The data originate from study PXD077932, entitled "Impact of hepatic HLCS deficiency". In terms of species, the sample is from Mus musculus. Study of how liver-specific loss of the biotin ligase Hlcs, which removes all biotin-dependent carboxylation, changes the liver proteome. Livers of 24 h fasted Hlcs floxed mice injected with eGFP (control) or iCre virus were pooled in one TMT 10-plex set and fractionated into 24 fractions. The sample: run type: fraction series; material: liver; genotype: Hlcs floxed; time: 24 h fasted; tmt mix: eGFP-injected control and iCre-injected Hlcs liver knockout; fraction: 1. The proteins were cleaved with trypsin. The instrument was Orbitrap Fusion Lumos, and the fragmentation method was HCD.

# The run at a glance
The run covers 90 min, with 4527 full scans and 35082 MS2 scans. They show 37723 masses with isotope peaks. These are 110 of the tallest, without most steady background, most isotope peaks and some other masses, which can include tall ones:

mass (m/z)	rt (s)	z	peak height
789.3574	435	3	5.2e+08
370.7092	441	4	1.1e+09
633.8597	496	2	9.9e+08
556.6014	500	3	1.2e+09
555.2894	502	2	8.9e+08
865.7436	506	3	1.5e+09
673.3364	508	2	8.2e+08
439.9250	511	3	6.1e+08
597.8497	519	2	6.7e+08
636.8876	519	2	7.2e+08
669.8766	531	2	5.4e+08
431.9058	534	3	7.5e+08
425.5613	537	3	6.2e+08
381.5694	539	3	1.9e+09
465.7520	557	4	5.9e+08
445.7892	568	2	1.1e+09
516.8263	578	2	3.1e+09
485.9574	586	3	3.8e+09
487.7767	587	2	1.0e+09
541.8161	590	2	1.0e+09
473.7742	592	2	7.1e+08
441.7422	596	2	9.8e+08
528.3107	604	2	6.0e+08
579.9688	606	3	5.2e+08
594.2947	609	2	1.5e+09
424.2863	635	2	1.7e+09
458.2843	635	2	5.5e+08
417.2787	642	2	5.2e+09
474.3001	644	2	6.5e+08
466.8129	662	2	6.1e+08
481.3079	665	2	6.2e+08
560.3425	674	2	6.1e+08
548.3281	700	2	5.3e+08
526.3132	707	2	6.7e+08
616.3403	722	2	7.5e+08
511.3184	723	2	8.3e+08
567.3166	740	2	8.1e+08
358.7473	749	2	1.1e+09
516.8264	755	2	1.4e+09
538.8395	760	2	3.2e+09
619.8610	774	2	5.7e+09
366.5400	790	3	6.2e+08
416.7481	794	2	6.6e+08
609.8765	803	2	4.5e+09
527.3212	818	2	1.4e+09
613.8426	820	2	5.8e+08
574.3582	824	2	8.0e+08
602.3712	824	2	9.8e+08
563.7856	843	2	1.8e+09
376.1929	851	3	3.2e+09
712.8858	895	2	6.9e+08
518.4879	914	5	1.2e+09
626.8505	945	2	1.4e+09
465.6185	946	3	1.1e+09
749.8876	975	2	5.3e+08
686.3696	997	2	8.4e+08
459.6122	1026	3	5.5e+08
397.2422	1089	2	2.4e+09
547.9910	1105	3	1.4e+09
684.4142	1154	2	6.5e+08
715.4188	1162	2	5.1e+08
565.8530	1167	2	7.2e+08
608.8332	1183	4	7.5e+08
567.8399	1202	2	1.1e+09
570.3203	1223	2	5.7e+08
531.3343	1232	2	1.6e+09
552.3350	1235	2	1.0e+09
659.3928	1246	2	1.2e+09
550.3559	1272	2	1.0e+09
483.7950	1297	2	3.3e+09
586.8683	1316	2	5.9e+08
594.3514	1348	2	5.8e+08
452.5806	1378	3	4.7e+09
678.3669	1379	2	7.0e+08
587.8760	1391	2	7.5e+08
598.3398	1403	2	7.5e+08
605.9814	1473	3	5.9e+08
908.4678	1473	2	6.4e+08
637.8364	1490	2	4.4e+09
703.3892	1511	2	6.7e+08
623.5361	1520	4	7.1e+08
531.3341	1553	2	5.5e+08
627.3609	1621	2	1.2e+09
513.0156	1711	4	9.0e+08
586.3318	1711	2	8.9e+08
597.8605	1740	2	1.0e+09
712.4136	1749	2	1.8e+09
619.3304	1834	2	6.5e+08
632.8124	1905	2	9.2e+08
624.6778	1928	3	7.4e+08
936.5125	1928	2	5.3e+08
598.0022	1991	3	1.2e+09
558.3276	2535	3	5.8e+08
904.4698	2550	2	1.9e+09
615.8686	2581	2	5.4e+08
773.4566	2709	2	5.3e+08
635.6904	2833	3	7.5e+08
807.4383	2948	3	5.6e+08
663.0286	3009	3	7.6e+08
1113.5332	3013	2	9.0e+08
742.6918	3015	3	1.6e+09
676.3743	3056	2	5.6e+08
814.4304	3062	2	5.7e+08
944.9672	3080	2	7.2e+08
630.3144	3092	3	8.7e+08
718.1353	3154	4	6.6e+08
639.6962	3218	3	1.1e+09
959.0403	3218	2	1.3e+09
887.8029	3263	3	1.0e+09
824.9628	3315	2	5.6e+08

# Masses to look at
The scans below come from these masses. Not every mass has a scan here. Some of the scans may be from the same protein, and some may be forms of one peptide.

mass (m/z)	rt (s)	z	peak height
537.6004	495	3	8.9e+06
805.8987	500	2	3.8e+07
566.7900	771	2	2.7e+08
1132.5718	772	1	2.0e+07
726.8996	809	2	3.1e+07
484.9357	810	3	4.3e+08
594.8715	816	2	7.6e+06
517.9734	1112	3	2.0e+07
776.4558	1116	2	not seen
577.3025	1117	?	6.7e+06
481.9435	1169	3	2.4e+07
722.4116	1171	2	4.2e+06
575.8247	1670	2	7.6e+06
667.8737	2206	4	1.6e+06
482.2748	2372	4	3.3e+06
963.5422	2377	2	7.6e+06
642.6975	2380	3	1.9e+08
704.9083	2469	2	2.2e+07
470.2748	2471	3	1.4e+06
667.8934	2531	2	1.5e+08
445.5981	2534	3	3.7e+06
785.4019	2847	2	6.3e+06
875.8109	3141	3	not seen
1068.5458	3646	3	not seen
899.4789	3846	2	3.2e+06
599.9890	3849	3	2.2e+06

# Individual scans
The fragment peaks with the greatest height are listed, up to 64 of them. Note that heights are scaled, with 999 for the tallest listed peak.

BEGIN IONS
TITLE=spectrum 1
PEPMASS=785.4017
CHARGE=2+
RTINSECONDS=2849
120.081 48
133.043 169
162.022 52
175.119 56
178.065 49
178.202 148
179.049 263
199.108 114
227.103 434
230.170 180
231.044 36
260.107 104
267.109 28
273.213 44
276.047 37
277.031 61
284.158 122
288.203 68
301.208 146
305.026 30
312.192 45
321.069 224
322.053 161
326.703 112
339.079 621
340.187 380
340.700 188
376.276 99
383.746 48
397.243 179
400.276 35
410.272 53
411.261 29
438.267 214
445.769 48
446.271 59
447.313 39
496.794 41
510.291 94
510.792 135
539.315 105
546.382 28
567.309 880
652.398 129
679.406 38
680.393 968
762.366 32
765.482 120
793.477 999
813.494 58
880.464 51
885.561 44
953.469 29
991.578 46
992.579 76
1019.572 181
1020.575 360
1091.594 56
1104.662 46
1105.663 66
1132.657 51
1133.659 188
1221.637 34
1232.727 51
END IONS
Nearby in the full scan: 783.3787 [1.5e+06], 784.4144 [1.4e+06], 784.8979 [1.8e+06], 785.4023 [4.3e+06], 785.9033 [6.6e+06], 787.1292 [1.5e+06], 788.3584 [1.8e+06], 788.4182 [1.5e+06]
Top candidate: [TMT6plex]-AHEILPELVC[Carbamidomethyl]C[Carbamidomethyl], probability 99%
From: T-complex protein 1 subunit theta (Cct8, P42932)
Annotation: 793.477 b5; 680.393 b4; 567.309 b3; 339.079 y2; 227.103 int PE; 340.187 int LPE; 179.049 y1; 321.069 y2-H2O; 438.267 b2; 1019.572 b7; 230.170 whole tag; 397.243 b5++; 133.043 C(cam) immonium; 301.208 b1; 652.398 a4; 765.482 a5; 199.108 int PE-CO; 539.315 a3; 260.107 int VC[Carbamidomethyl]; 510.291 b7++; 410.272 a2; 1132.657 b8; 445.769 b6++; 991.578 a7; 1104.662 a8; 273.213 a1; 267.109 int HE

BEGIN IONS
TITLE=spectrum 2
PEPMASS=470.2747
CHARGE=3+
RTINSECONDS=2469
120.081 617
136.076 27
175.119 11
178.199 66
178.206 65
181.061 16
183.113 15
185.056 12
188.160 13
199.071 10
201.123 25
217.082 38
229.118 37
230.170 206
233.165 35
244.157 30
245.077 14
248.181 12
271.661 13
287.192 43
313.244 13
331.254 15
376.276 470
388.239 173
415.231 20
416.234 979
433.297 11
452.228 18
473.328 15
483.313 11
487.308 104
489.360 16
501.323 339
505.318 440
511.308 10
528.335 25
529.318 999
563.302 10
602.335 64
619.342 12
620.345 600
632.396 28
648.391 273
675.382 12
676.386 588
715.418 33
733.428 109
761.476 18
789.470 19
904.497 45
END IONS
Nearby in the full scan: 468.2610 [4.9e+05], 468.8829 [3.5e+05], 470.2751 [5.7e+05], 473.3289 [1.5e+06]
Top candidate: [TMT6plex]-GEIFLDEK[TMT6plex], probability 99%
From: Peroxiredoxin-like 2A (Prxl2a, Q9CYH2)
Annotation: 529.318 b3; 416.234 b2; 120.081 F immonium; 620.345 y3; 676.386 b4; 376.276 y1; 505.318 y2; 501.323 a3; 648.391 a4; 230.170 whole tag; 388.239 a2; 733.428 y4; 487.308 y2-H2O; 602.335 y3-H2O; 904.497 b6; 287.192 b1; 217.082 int DE-CO; 229.118 int LD; 715.418 y4-H2O; 244.157 y2-H2O++; 201.123 int LD-CO; 789.470 b5; 761.476 a5; 245.077 int DE; 511.308 b3-H2O

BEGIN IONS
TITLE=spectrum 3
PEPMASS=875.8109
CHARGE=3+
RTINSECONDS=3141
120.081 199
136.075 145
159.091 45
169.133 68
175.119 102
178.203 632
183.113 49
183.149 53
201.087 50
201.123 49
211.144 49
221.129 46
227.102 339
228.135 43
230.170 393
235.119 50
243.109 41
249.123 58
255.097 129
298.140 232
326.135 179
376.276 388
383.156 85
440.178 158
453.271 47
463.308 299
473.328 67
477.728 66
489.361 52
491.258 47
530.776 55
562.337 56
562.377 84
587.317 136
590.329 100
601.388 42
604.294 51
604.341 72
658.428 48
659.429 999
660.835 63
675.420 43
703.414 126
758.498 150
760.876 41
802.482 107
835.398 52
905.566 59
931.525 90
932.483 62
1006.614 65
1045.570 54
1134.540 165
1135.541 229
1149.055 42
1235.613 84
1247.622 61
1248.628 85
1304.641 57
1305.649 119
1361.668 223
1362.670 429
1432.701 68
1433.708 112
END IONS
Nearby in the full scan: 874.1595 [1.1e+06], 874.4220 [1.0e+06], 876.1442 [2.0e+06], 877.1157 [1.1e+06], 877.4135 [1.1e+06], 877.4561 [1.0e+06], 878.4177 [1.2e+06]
Top candidate: LPLEHLVENQM[Oxidation]AEVTFVPVSK[TMT6plex], probability 99%
From: Selenocysteine lyase (Scly, Q9JLI6)
Annotation: 659.429 y4; 230.170 whole tag; 376.276 y1; 463.308 y2; 120.081 F immonium; 758.498 y5; 587.317 b10++; 703.414 b6; 802.482 b7; 590.329 b5; 931.525 b8; 562.377 y3; 1006.614 y7; 660.835 b11++; 905.566 y6; 562.337 a5; 1045.570 b9; 183.149 a2; 211.144 b2; 453.271 b4; 675.420 a6; 760.876 b13++

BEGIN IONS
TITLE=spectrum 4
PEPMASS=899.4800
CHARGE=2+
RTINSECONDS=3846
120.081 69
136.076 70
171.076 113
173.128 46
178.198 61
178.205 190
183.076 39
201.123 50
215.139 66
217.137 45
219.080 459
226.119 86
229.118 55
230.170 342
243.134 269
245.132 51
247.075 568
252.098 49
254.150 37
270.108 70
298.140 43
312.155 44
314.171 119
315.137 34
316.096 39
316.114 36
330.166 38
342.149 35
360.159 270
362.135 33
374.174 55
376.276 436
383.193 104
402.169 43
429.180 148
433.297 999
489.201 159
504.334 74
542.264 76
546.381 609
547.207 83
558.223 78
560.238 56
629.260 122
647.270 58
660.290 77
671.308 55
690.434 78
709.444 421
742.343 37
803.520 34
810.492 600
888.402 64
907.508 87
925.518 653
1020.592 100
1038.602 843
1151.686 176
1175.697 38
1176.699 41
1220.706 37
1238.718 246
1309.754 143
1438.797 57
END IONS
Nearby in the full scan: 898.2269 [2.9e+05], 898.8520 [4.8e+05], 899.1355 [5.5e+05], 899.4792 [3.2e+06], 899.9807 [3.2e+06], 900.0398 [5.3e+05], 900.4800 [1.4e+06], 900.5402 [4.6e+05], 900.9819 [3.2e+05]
Top candidate: DMLEASILDTYLGK[TMT6plex], probability 99%
From: T-complex protein 1 subunit theta (Cct8, P42932)
Annotation: 433.297 y2; 1038.602 y7; 925.518 y6; 546.381 y3; 810.492 y5; 247.075 b2; 219.080 a2; 376.276 y1; 709.444 y4; 230.170 whole tag; 360.159 b3; 243.134 int LE; 1238.718 y9; 1151.686 y8; 489.201 b4; 1309.754 y10; 629.260 b6-H2O; 314.171 int LEA; 1020.592 y7-H2O; 907.508 y6-H2O; 136.076 Y immonium; 215.139 int LE-CO; 647.270 b6; 1438.797 y11; 560.238 b5; 374.174 int MLE; 229.118 int LD; 245.132 int ML; 201.123 int SI; 173.128 int SI-CO; 217.137 int ML-CO; 312.155 int LDT-H2O; 330.166 int LDT; 742.343 b7-H2O; 1220.706 y9-H2O; 342.149 b3-H2O

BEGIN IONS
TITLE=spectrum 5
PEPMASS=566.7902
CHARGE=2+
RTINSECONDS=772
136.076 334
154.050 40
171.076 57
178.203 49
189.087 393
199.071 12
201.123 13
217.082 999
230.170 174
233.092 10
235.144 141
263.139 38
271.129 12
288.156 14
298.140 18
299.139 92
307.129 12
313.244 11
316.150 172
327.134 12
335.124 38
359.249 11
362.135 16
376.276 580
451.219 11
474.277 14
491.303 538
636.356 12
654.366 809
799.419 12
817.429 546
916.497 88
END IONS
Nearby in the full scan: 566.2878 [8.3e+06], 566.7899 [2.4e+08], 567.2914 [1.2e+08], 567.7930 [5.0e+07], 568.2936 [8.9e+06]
Top candidate: SEVYYDK[TMT6plex], probability 99%
From: 11-beta-hydroxysteroid dehydrogenase 1 (Hsd11b1, P50172)
Annotation: 217.082 b2; 654.366 y3; 376.276 y1; 817.429 y4; 491.303 y2; 189.087 a2; 136.076 Y immonium; 230.170 whole tag; 316.150 b3; 235.144 int VY-CO; 299.139 int YY-CO; 916.497 y5; 263.139 int VY; 298.140 b3-H2O; 288.156 a3; 474.277 y2-NH3; 636.356 y3-H2O; 199.071 b2-H2O; 799.419 y4-H2O; 327.134 int YY; 359.249 y1-NH3

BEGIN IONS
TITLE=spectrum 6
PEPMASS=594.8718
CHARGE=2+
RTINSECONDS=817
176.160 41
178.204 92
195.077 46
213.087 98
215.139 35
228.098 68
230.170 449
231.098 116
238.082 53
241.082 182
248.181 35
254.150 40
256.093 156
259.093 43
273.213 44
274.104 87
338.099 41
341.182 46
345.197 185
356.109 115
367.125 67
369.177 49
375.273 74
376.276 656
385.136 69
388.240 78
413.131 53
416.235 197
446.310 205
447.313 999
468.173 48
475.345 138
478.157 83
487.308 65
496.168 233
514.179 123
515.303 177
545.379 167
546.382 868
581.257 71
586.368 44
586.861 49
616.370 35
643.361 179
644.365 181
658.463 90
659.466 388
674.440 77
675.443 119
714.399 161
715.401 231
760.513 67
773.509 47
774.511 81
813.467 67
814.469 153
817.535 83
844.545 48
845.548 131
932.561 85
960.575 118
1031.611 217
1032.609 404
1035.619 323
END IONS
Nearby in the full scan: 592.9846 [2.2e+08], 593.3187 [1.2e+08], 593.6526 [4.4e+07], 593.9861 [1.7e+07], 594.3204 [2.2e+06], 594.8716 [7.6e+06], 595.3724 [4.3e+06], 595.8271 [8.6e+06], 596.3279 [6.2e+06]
Top candidate: [TMT6plex]-DAVQAVK[TMT6plex], probability 99%
From: Protein odr-4 homolog (Odr4, Q4PJX1)
Annotation: 546.382 y3; 376.276 y1; 230.170 whole tag; 416.235 b2; 345.197 b1; 643.361 b4; 515.303 b3; 714.399 b5; 475.345 y2; 388.240 a2; 674.440 y4; 813.467 b6; 487.308 a3; 844.545 y6; 773.509 y5

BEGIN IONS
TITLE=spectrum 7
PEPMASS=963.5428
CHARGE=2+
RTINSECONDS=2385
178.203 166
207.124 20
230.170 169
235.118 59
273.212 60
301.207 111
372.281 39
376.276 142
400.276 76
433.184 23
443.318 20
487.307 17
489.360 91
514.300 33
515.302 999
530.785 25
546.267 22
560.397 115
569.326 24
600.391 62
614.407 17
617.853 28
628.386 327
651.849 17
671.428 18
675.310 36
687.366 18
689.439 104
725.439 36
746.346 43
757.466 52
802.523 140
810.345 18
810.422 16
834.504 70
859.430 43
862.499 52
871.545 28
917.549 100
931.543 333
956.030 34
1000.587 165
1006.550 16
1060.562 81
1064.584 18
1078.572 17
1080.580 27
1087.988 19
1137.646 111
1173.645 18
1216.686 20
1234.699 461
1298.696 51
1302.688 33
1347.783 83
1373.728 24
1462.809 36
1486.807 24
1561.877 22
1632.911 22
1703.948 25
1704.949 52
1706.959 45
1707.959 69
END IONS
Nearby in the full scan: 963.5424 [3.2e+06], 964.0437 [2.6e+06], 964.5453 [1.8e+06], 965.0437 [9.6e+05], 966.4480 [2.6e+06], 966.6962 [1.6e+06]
Top candidate: [TMT6plex]-AVDIPHM[Oxidation]DIEALK[TMT6plex], probability 99%
From: Large ribosomal subunit protein uL1 (Rpl10a, P53026)
Annotation: 515.302 b3; 1234.699 y9-CH4SO; 931.543 parent-CH4SO++; 628.386 b4; 230.170 whole tag; 1000.587 y7-CH4SO; 376.276 y1; 802.523 y5; 560.397 y3; 1137.646 y8-CH4SO; 301.207 b1; 689.439 y4; 917.549 y6; 489.360 y2; 1347.783 y10-CH4SO; 1060.562 b8-CH4SO; 400.276 b2; 834.504 a6; 600.391 a4; 273.212 a1; 235.118 int PH; 862.499 b6; 1298.696 y9; 372.281 a2; 1462.809 y11-CH4SO; 725.439 b5; 1302.688 b10-CH4SO; 1373.728 b11-CH4SO; 1486.807 b12-CH4SO; 1561.877 y12-CH4SO; 207.124 int PH-CO; 671.428 y4-H2O; 1173.645 b9-CH4SO; 1064.584 y7; 487.307 a3

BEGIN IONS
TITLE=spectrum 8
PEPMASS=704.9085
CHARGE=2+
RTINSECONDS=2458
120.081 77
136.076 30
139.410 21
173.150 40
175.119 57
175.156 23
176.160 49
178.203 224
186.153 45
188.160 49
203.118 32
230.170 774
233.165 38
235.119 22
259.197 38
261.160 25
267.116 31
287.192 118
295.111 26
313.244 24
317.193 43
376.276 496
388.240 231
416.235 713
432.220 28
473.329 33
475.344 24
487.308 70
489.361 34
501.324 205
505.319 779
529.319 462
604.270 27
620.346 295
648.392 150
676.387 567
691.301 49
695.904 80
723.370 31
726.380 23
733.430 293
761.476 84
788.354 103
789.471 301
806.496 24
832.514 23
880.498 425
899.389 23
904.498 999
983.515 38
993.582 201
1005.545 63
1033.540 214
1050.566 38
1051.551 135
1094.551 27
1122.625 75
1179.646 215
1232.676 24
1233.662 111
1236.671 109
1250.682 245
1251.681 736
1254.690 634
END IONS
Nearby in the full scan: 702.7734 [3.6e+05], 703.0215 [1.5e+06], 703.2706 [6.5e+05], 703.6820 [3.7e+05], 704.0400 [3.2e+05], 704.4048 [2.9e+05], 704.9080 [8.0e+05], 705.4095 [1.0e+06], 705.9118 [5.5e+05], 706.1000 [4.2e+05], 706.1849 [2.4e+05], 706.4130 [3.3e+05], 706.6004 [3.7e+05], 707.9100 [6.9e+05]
The same neutral mass as scan 2, at another charge and at about the same time. Shared peaks include scan 2's b3, b4, b5, b6, y1, y2, y3 and y4.
Top candidate: [TMT6plex]-GEIFLDEK[TMT6plex], probability 99%
From: Peroxiredoxin-like 2A (Prxl2a, Q9CYH2)
Annotation: 904.498 b6; 505.319 y2; 230.170 whole tag; 416.235 b2; 676.387 b4; 376.276 y1; 529.319 b3; 880.498 y5; 789.471 b5; 620.346 y3; 733.430 y4; 388.240 a2; 1033.540 b7; 501.324 a3; 993.582 y6; 648.392 a4; 287.192 b1; 761.476 a5; 695.904 parent-H2O++; 120.081 F immonium; 1122.625 y7; 487.308 y2-H2O; 1005.545 a7; 259.197 a1; 233.165 int IF-CO; 261.160 int IF

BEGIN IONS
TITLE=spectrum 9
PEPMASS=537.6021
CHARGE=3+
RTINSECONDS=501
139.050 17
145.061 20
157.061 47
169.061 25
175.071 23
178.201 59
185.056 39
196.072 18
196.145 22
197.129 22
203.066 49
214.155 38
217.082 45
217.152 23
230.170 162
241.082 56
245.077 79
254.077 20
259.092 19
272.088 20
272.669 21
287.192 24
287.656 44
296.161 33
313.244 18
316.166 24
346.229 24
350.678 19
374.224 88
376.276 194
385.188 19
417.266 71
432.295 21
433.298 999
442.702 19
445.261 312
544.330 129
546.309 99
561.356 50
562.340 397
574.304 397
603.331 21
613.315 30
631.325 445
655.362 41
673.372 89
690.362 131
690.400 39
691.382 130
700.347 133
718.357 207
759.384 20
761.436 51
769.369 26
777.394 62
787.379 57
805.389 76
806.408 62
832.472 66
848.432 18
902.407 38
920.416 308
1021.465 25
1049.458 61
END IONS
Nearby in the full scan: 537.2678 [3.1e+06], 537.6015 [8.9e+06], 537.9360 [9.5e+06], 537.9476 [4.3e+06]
Top candidate: [TMT6plex]-GSAEGSSDEEGK[TMT6plex], probability 99%
From: Hepatoma-derived growth factor (Hdgf, P51859)
Annotation: 433.298 y2; 631.325 b5; 562.340 y3; 574.304 b4; 445.261 b3; 920.416 b8; 718.357 b6; 376.276 y1; 230.170 whole tag; 700.347 b6-H2O; 690.362 a6; 691.382 y4; 544.330 y3-H2O; 546.309 a4; 673.372 y4-H2O; 374.224 b2; 245.077 int DE; 805.389 b7; 417.266 a3; 806.408 y5; 777.394 a7; 1049.458 b9; 787.379 b7-H2O; 241.082 int EE-H2O; 203.066 int SD; 157.061 int SS-H2O; 217.082 int DE-CO; 185.056 int SD-H2O; 902.407 b8-H2O; 613.315 b5-H2O; 1021.465 a9; 287.192 b1; 346.229 a2; 175.071 int SS; 217.152 y2++; 272.669 y3-H2O++; 603.331 a5; 145.061 int GS; 259.092 int EE

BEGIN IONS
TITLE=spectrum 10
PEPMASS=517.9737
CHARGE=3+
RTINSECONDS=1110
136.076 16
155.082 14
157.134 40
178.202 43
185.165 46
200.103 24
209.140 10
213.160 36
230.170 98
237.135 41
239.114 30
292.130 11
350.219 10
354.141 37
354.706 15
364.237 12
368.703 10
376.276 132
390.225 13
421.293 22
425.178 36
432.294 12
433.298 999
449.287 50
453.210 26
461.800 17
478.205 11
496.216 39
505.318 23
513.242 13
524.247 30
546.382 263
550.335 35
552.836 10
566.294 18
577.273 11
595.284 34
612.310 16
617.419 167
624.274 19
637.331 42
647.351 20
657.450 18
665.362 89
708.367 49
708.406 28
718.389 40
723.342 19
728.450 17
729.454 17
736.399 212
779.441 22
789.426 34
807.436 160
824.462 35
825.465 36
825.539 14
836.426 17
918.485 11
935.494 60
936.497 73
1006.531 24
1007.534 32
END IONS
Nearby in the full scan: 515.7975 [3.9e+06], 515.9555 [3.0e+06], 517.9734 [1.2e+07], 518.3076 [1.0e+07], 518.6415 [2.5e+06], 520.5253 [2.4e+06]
Top candidate: VLVHTDAAQALGK[TMT6plex], probability 99%
From: Selenocysteine lyase (Scly, Q9JLI6)
Annotation: 433.298 y2; 546.382 y3; 736.399 b7; 617.419 y4; 807.436 b8; 376.276 y1; 230.170 whole tag; 665.362 b6; 935.494 b9; 449.287 b4; 185.165 a2; 237.135 int VH; 718.389 b7-H2O; 354.141 int HTD; 213.160 b2; 425.178 int HTDA; 550.335 b5; 789.426 b8-H2O; 239.114 int HT; 708.406 a7; 453.210 int VHTD; 200.103 int AQ; 1006.531 b10; 779.441 a8; 421.293 a4; 647.351 b6-H2O; 728.450 y5-NH3; 209.140 int VH-CO; 368.703 b7++; 350.219 int LVH

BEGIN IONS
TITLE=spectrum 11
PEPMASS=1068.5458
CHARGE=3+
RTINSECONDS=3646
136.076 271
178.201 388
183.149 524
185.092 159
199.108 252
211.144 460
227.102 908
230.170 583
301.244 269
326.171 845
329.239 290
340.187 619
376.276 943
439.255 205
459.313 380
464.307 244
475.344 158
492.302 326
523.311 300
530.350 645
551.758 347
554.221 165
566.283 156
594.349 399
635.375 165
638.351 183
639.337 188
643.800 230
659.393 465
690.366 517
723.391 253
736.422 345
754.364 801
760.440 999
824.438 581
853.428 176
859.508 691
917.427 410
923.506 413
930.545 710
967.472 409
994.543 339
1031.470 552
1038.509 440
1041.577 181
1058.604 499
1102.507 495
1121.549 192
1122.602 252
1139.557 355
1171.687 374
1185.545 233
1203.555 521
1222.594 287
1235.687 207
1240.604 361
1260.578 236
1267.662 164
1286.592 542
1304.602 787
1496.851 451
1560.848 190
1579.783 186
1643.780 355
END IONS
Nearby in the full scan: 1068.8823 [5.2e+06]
Top candidate: [TMT6plex]-VYM[Oxidation]DYNATTPLEPEVIQAVTEAM[Oxidation]K[TMT6plex], probability 99%
From: Selenocysteine lyase (Scly, Q9JLI6)
Annotation: 760.440 y5-CH4SO; 376.276 y1; 326.171 int PEV; 754.364 b4; 1304.602 b9; 930.545 y7-CH4SO; 859.508 y6-CH4SO; 530.350 y3-CH4SO; 340.187 int PLE; 230.170 whole tag; 824.438 y5; 1031.470 b6; 1286.592 b9-H2O; 1203.555 b8; 690.366 b4-CH4SO; 1058.604 y8-CH4SO; 1102.507 b7; 659.393 y4-CH4SO; 1496.851 y12-CH4SO; 1038.509 b7-CH4SO; 923.506 y6; 917.427 b5; 967.472 b6-CH4SO; 594.349 y3; 459.313 y2-CH4SO; 1171.687 y9-CH4SO; 1240.604 b9-CH4SO; 1139.557 b8-CH4SO; 1643.780 b12; 994.543 y7; 492.302 b2; 523.311 y2; 329.239 b1; 136.076 Y immonium; 301.244 a1; 723.391 y4; 1122.602 y8; 464.307 a2; 1185.545 b8-H2O; 1235.687 y9; 439.255 int PEVI; 1560.848 y12; 639.337 b3; 1579.783 b12-CH4SO; 638.351 int PEVIQA; 853.428 b5-CH4SO; 566.283 int PLEPE

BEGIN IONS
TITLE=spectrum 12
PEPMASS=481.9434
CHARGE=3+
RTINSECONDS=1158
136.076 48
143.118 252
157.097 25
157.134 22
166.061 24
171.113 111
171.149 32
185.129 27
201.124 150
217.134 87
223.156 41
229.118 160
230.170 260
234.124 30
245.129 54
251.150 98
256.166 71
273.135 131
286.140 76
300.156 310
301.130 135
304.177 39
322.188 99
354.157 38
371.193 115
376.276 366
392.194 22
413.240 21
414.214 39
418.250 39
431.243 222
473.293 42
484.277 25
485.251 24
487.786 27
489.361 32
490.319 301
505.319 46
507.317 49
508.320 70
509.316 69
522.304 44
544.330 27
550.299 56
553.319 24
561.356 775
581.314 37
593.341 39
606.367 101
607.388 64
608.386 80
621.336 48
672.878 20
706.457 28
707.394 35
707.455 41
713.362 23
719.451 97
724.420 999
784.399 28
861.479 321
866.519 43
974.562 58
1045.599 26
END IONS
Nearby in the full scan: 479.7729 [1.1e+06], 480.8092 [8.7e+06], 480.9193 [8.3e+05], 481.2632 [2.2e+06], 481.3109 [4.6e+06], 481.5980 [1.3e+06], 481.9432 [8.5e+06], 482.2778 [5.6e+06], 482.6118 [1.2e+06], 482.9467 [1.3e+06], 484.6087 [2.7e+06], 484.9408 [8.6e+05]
Top candidate: VADIALHYANK[TMT6plex], probability 99%
From: T-complex protein 1 subunit theta (Cct8, P42932)
Annotation: 724.420 y4; 561.356 y3; 376.276 y1; 861.479 y5; 300.156 int ADI; 490.319 y2; 230.170 whole tag; 143.118 a2; 431.243 y5++; 229.118 int DI; 201.124 int DI-CO; 301.130 int HY; 273.135 int HY-CO; 371.193 int ADIA; 171.113 b2; 322.188 int ALH; 251.150 int LH; 286.140 b3; 974.562 y6; 136.076 Y immonium; 473.293 y2-NH3; 223.156 int LH-CO; 414.214 int LHY; 707.394 y4-NH3; 185.129 int IA; 487.786 y6++; 544.330 y3-NH3; 1045.599 y7; 485.251 int ALHY; 157.134 int IA-CO; 413.240 int DIAL; 672.878 y10++

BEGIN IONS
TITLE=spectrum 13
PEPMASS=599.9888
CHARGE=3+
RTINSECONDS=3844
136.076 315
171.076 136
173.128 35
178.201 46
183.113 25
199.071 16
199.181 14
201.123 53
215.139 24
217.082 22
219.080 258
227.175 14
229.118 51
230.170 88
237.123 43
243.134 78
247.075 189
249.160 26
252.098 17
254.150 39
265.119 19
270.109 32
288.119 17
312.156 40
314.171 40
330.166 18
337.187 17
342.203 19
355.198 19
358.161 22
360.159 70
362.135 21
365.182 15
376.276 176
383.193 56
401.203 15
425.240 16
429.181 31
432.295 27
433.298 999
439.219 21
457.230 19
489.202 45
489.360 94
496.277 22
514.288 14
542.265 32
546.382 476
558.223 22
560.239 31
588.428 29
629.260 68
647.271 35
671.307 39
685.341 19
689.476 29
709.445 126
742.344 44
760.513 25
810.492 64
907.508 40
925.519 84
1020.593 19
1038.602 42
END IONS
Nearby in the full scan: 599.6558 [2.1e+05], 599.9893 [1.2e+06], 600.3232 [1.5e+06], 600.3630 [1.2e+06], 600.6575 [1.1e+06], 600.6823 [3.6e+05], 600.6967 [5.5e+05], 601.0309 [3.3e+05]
Same neutral mass as scan 4, in a different charge state and at about the same time. The peaks in common include that scan's b6, y1, y2, y3, y4, y5, y6 and y7.
Top candidate: DMLEASILDTYLGK[TMT6plex], probability 99%
From: T-complex protein 1 subunit theta (Cct8, P42932)
Annotation: 433.298 y2; 546.382 y3; 136.076 Y immonium; 219.080 a2; 247.075 b2; 376.276 y1; 709.445 y4; 230.170 whole tag; 925.519 y6; 243.134 int LE; 360.159 b3; 629.260 b6-H2O; 810.492 y5; 201.123 int SI; 229.118 int LD; 489.202 b4; 742.344 b7-H2O; 237.123 int TY-CO; 1038.602 y7; 312.156 int LDT-H2O; 907.508 y6-H2O; 314.171 int LEA; 647.271 b6; 173.128 int SI-CO; 270.109 int EAS-H2O; 560.239 b5; 183.113 int SI-H2O; 215.139 int LE-CO; 217.082 int DT; 342.203 int ILD; 1020.593 y7-H2O; 265.119 int TY; 330.166 int LDT; 288.119 int EAS; 199.071 int DT-H2O; 401.203 int LEAS; 199.181 int IL-CO; 227.175 int IL

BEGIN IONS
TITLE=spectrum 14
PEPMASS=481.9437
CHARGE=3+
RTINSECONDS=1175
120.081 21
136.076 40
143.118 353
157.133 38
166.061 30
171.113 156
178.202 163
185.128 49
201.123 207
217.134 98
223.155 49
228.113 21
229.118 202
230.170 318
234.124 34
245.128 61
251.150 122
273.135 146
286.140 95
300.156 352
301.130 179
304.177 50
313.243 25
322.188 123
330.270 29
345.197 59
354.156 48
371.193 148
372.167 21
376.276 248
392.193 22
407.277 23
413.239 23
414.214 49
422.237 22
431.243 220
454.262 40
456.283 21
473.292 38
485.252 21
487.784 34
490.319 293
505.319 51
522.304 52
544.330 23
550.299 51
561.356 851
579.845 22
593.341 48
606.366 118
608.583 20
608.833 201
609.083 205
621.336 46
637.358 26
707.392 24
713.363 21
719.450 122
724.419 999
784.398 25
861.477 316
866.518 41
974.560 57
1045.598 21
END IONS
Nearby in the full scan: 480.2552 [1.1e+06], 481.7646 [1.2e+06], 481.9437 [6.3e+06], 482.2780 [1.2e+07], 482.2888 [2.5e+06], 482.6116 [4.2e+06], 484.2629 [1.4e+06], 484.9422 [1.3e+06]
Same precursor as scan 12 and at about the same time. Recurring here: that scan's y2, y3, y4, y5, y5++, y6, y6++ and y7.
Top candidate: VADIALHYANK[TMT6plex], probability 99%
From: T-complex protein 1 subunit theta (Cct8, P42932)
Annotation: 724.419 y4; 561.356 y3; 143.118 a2; 300.156 int ADI; 230.170 whole tag; 861.477 y5; 490.319 y2; 376.276 y1; 431.243 y5++; 201.123 int DI-CO; 229.118 int DI; 301.130 int HY; 171.113 b2; 371.193 int ADIA; 273.135 int HY-CO; 322.188 int ALH; 251.150 int LH; 286.140 b3; 974.560 y6; 185.128 int IA; 414.214 int LHY; 223.155 int LH-CO; 136.076 Y immonium; 473.292 y2-NH3; 157.133 int IA-CO; 487.784 y6++; 637.358 y9++; 707.392 y4-NH3; 544.330 y3-NH3; 413.239 int DIAL; 579.845 y8++; 372.167 int HYA; 485.252 int ALHY; 1045.598 y7

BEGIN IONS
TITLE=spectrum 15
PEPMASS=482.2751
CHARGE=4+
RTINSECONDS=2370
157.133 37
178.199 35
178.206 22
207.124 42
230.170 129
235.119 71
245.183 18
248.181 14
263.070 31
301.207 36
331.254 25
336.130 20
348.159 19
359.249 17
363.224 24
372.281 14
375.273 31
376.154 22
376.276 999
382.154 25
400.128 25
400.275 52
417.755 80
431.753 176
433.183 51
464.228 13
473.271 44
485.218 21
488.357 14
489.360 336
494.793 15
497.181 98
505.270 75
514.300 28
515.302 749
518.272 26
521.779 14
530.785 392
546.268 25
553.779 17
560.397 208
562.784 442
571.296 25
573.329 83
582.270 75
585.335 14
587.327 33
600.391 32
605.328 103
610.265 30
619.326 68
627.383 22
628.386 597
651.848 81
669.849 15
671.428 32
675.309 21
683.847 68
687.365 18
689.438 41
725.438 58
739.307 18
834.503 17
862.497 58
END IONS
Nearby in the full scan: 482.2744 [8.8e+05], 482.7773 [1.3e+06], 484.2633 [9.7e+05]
The same neutral mass as scan 7, at another charge and at about the same time. Recurring here: scan 7's b3, b4, b5, b6, y1, y2, y3 and y4.
Top candidate: [TMT6plex]-AVDIPHM[Oxidation]DIEALK[TMT6plex], probability 99%
From: Large ribosomal subunit protein uL1 (Rpl10a, P53026)
Annotation: 376.276 y1; 515.302 b3; 628.386 b4; 562.784 b8++; 489.360 y2; 560.397 y3; 431.753 b6++; 230.170 whole tag; 497.181 int PHM[Oxidation]D; 505.270 b7++; 235.119 int PH; 683.847 b10++; 619.326 b9++; 862.497 b6; 725.438 b5; 400.275 b2; 207.124 int PH-CO; 689.438 y4; 301.207 b1; 671.428 y4-H2O; 600.391 a4; 263.070 int M[Oxidation]D; 610.265 int PHM[Oxidation]DI; 382.154 int PHM[Oxidation]; 400.128 int HM[Oxidation]D; 376.154 int M[Oxidation]DI; 245.183 y2++; 739.307 int PHM[Oxidation]DIE; 359.249 y1-NH3; 834.503 a6; 553.779 b8-H2O++; 372.281 a2

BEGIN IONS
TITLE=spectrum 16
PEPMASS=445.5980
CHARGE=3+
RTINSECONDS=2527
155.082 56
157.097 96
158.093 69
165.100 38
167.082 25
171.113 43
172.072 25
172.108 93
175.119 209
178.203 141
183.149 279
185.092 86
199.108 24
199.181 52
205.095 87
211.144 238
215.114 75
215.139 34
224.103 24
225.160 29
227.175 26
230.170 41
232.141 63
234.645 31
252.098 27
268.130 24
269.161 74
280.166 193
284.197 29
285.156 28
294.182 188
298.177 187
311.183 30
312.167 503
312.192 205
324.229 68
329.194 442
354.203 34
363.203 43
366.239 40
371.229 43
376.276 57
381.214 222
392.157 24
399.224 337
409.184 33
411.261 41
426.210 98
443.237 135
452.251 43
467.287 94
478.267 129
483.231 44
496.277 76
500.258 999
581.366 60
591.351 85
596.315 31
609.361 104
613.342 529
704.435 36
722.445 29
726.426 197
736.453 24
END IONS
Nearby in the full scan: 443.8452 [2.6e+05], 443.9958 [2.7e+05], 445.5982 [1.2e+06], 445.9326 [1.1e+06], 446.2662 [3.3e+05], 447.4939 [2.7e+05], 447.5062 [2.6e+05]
Top candidate: SPLTPILLGNPGR, probability 99%
From: 11-beta-hydroxysteroid dehydrogenase 1 (Hsd11b1, P50172)
Annotation: 500.258 y5; 613.342 y6; 312.167 y3-NH3; 329.194 y3; 399.224 b4; 183.149 int PL-CO; 211.144 int PL; 381.214 b4-H2O; 175.119 y1; 312.192 int PLT; 726.426 y7; 280.166 b3-H2O; 294.182 int PLT-H2O; 298.177 b3; 443.237 y4; 478.267 b5-H2O; 609.361 b6; 426.210 y4-NH3; 157.097 a2; 185.092 b2; 591.351 b6-H2O; 496.277 b5; 215.114 y2-NH3; 158.093 y1-NH3; 324.229 int PIL; 232.141 y2; 581.366 a6; 155.082 int PG; 199.181 int IL-CO; 483.231 y5-NH3; 371.229 a4; 171.113 int LG; 165.100 y3++; 704.435 b7-H2O; 215.139 int LT; 596.315 y6-NH3; 311.183 y3-H2O; 284.197 int LLG; 722.445 b7; 285.156 int LGN; 227.175 int IL; 167.082 b2-H2O; 172.072 int GN; 199.108 int TP

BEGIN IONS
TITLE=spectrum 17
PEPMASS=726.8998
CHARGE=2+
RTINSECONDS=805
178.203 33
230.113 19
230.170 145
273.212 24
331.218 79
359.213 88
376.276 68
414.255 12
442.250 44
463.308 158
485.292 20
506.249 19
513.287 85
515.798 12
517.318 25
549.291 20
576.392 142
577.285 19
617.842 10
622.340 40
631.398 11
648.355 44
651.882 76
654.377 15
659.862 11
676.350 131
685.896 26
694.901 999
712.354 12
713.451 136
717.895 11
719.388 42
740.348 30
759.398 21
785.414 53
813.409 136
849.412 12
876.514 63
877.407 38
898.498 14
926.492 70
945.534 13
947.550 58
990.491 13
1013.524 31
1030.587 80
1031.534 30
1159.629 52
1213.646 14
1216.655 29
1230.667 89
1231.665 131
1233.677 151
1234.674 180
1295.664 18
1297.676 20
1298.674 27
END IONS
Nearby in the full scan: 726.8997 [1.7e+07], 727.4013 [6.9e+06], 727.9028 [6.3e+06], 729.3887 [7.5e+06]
Top candidate: [TMT6plex]-EM[Oxidation]AYHLSK[TMT6plex], probability 99%
From: 11-beta-hydroxysteroid dehydrogenase 1 (Hsd11b1, P50172)
Annotation: 694.901 parent-CH4SO++; 463.308 y2; 230.170 whole tag; 576.392 y3; 813.409 b5-CH4SO; 713.451 y4; 676.350 b4-CH4SO; 359.213 b1; 513.287 b3-CH4SO; 1030.587 y7-CH4SO; 331.218 a1; 926.492 b6-CH4SO; 376.276 y1; 876.514 y5; 947.550 y6; 442.250 b2-CH4SO; 877.407 b5; 1013.524 b7-CH4SO; 740.348 b4; 549.291 a3; 577.285 b3; 506.249 b2; 990.491 b6; 712.354 a4; 849.412 a5; 717.895 parent-H2O++

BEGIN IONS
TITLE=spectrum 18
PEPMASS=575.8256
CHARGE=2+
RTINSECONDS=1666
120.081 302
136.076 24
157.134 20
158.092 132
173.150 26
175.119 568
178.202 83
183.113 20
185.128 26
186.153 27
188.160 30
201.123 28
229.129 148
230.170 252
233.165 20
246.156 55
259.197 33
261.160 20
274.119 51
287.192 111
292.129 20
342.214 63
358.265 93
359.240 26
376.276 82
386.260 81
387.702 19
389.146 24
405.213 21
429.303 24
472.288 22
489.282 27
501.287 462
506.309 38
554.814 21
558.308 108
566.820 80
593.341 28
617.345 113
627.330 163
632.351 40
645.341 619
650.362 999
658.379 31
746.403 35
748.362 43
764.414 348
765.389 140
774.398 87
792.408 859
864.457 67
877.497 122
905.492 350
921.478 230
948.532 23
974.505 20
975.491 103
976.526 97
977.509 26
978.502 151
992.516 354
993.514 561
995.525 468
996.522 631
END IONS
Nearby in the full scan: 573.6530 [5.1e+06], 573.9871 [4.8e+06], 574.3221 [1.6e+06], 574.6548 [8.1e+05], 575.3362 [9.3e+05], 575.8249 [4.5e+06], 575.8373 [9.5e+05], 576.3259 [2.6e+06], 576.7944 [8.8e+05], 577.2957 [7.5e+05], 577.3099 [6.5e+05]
Top candidate: no reliable match

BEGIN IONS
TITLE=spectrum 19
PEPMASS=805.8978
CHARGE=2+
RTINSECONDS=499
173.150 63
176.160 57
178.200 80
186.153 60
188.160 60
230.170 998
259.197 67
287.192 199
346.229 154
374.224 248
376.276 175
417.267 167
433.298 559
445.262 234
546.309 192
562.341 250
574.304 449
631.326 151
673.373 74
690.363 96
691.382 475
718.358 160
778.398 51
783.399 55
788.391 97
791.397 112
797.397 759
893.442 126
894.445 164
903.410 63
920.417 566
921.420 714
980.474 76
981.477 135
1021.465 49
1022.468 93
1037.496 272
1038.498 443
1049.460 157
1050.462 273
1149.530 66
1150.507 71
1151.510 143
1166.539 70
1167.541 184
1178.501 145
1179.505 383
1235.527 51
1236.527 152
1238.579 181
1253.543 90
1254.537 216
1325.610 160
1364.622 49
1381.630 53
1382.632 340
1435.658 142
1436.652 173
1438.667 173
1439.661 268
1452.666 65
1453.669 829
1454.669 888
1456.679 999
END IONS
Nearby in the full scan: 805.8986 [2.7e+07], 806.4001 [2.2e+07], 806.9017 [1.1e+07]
Same neutral mass as scan 9, at another charge and at about the same time. Shared peaks include scan 9's b5, b6, b8, b9, y1, y2, y3 and y4.
Top candidate: [TMT6plex]-GSAEGSSDEEGK[TMT6plex], probability 99%
From: Hepatoma-derived growth factor (Hdgf, P51859)
Annotation: 230.170 whole tag; 920.417 b8; 433.298 y2; 691.382 y4; 574.304 b4; 1037.496 y8; 562.341 y3; 374.224 b2; 445.262 b3; 287.192 b1; 546.309 a4; 376.276 y1; 417.267 a3; 718.358 b6; 1049.460 b9; 346.229 a2; 631.326 b5; 1178.501 b10; 893.442 y6; 690.363 a6; 980.474 y7; 673.373 y4-H2O; 1150.507 a10; 1166.539 y9; 259.197 a1; 1235.527 b11; 1021.465 a9

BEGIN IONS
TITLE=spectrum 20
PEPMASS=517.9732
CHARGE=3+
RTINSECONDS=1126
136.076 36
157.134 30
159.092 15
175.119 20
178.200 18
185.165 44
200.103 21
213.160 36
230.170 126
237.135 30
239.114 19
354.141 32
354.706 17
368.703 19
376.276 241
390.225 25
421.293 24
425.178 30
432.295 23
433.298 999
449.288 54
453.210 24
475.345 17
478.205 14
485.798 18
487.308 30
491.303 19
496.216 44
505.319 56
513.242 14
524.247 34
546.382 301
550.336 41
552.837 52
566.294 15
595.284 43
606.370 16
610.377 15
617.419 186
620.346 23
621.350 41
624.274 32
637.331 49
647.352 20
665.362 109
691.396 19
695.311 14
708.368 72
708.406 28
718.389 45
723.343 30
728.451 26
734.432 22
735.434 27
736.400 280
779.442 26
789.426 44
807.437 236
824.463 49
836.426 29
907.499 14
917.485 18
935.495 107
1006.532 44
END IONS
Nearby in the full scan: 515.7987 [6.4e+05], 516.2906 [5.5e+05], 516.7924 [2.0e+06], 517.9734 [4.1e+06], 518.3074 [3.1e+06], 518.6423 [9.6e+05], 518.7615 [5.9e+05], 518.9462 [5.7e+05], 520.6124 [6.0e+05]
The same precursor as scan 10 and at about the same time. Recurring here: that scan's b7++, b8, b9, b10, y1, y2, y3 and y4.
Top candidate: VLVHTDAAQALGK[TMT6plex], probability 99%
From: Selenocysteine lyase (Scly, Q9JLI6)
Annotation: 433.298 y2; 546.382 y3; 736.400 b7; 376.276 y1; 807.437 b8; 617.419 y4; 230.170 whole tag; 665.362 b6; 935.495 b9; 449.288 b4; 718.389 b7-H2O; 1006.532 b10; 789.426 b8-H2O; 185.165 a2; 550.336 b5; 213.160 b2; 354.141 int HTD; 425.178 int HTDA; 237.135 int VH; 708.406 a7; 728.451 y5-NH3; 779.442 a8; 421.293 a4; 453.210 int VHTD; 200.103 int AQ; 647.352 b6-H2O; 239.114 int HT; 368.703 b7++; 917.485 b9-H2O; 907.499 a9

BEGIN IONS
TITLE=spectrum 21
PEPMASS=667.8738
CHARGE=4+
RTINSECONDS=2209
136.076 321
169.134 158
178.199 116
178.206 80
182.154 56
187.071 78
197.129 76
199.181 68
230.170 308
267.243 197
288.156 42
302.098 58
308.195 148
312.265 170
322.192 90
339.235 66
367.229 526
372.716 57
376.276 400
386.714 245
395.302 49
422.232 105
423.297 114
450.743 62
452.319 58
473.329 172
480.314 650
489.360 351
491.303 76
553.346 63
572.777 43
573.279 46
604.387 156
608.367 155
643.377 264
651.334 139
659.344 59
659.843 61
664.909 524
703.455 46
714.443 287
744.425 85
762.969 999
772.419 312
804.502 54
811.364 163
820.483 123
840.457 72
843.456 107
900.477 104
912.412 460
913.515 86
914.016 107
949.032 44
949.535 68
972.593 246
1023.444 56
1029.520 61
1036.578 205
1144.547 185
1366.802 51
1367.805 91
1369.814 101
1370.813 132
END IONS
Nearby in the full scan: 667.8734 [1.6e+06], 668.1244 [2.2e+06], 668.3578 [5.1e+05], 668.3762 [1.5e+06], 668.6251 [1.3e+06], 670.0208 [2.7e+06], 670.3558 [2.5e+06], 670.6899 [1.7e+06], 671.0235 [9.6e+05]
Top candidate: [TMT6plex]-HLYEAGEDPVLSRPATVDLK[TMT6plex], probability 99%
From: Epididymis-specific alpha-mannosidase (Man2b2, O54782)
Annotation: 762.969 y12++; 480.314 b2; 367.229 b1; 664.909 y10++; 376.276 y1; 489.360 y2; 136.076 Y immonium; 772.419 b4; 230.170 whole tag; 714.443 y11++; 643.377 b3; 972.593 y7; 386.714 b4++; 1144.547 b8; 169.134 int PV-CO; 604.387 y3; 608.367 y9++; 820.483 y13++; 843.456 b5; 914.016 y15++ iso1; 422.232 b5++; 900.477 b6; 322.192 b3++; 913.515 y15++; 744.425 a4; 187.071 int GE; 197.129 int PV; 949.535 y16++ iso1; 339.235 a1; 553.346 int PVLSR; 450.743 b6++; 1029.520 b7; 302.098 int GED; 452.319 a2; 804.502 y5; 703.455 y4; 573.279 b8++ iso1; 949.032 y16++; 572.777 b8++

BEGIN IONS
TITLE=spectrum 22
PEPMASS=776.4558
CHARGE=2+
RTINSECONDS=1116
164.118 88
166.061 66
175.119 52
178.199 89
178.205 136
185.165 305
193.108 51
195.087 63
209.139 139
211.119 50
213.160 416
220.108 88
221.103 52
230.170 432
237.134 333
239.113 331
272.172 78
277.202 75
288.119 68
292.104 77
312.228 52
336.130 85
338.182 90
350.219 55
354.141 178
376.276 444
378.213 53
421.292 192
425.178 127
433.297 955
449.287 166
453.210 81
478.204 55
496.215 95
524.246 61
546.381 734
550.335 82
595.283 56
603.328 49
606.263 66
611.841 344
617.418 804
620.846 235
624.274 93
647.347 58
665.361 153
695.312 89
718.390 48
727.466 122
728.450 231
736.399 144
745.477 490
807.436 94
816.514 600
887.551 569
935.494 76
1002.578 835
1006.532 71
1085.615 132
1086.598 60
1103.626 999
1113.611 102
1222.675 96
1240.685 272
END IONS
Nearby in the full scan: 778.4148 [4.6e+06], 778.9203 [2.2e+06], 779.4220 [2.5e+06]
The same neutral mass as scan 20, in a different charge state and at about the same time. Recurring here: scan 20's b7, b8, b9, b10, y1, y2, y3 and y4.
Top candidate: VLVHTDAAQALGK[TMT6plex], probability 99%
From: Selenocysteine lyase (Scly, Q9JLI6)
Annotation: 1103.626 y9; 433.297 y2; 1002.578 y8; 617.418 y4; 546.381 y3; 816.514 y6; 887.551 y7; 745.477 y5; 376.276 y1; 230.170 whole tag; 213.160 b2; 611.841 y10-H2O++; 237.134 int VH; 239.113 int HT; 185.165 a2; 1240.685 y10; 620.846 y10++; 728.450 y5-NH3; 421.292 a4; 354.141 int HTD; 449.287 b4; 665.361 b6; 736.399 b7; 209.139 int VH-CO; 1085.615 y9-H2O; 425.178 int HTDA; 1222.675 y10-H2O; 807.436 b8; 338.182 int VHT; 336.130 int HTD-H2O; 550.335 b5; 453.210 int VHTD; 935.494 b9; 1006.532 b10; 288.119 int TDA; 1086.598 y9-NH3; 647.347 b6-H2O; 350.219 int LVH; 312.228 b3; 221.103 int HT-H2O; 211.119 int HT-CO; 718.390 b7-H2O

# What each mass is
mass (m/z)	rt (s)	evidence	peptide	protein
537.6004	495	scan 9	[TMT6plex]-GSAEGSSDEEGK[TMT6plex]	Hdgf
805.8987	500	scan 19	[TMT6plex]-GSAEGSSDEEGK[TMT6plex]	Hdgf
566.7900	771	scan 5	SEVYYDK[TMT6plex]	Hsd11b1
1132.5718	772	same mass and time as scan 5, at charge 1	SEVYYDK[TMT6plex]	Hsd11b1
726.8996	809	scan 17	[TMT6plex]-EM[Oxidation]AYHLSK[TMT6plex]	Hsd11b1
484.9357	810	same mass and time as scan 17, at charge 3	[TMT6plex]-EM[Oxidation]AYHLSK[TMT6plex]	Hsd11b1
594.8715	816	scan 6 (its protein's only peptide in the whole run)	[TMT6plex]-DAVQAVK[TMT6plex]	Odr4 (rests on one peptide)
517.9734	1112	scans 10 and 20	VLVHTDAAQALGK[TMT6plex]	Scly
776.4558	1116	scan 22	VLVHTDAAQALGK[TMT6plex]	Scly
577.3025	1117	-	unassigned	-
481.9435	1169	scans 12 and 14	VADIALHYANK[TMT6plex]	Cct8
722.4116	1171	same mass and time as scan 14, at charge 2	VADIALHYANK[TMT6plex]	Cct8
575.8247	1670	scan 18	unassigned	-
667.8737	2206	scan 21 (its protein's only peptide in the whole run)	[TMT6plex]-HLYEAGEDPVLSRPATVDLK[TMT6plex]	Man2b2 (rests on one peptide)
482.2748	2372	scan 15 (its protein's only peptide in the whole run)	[TMT6plex]-AVDIPHM[Oxidation]DIEALK[TMT6plex]	Rpl10a (rests on one peptide)
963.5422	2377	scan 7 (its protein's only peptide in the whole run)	[TMT6plex]-AVDIPHM[Oxidation]DIEALK[TMT6plex]	Rpl10a (rests on one peptide)
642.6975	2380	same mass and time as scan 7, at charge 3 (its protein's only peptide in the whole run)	[TMT6plex]-AVDIPHM[Oxidation]DIEALK[TMT6plex]	Rpl10a (rests on one peptide)
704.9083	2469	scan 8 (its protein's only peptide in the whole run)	[TMT6plex]-GEIFLDEK[TMT6plex]	Prxl2a (rests on one peptide)
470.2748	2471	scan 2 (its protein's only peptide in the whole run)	[TMT6plex]-GEIFLDEK[TMT6plex]	Prxl2a (rests on one peptide)
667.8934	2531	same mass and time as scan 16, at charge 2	SPLTPILLGNPGR	Hsd11b1
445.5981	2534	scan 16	SPLTPILLGNPGR	Hsd11b1
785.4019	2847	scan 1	[TMT6plex]-AHEILPELVC[Carbamidomethyl]C[Carbamidomethyl]	Cct8
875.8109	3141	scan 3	LPLEHLVENQM[Oxidation]AEVTFVPVSK[TMT6plex]	Scly
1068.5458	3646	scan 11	[TMT6plex]-VYM[Oxidation]DYNATTPLEPEVIQAVTEAM[Oxidation]K[TMT6plex]	Scly
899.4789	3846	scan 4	DMLEASILDTYLGK[TMT6plex]	Cct8
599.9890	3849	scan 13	DMLEASILDTYLGK[TMT6plex]	Cct8

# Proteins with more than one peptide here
- Scans 1, 4, 12, 13 and 14: 3 peptides of T-complex protein 1 subunit theta (Cct8, P42932). These scans cover residues 139-149, 297-307 and 491-504 of its 548 residues.
- Scans 3, 10, 11, 20 and 22: 3 peptides of Selenocysteine lyase (Scly, Q9JLI6). These scans cover residues 20-43, 138-158 and 216-228 of its 432 residues.
- Scans 5, 16 and 17: 3 peptides of 11-beta-hydroxysteroid dehydrogenase 1 (Hsd11b1, P50172). These scans cover residues 49-56 and 254-273 of its 292 residues.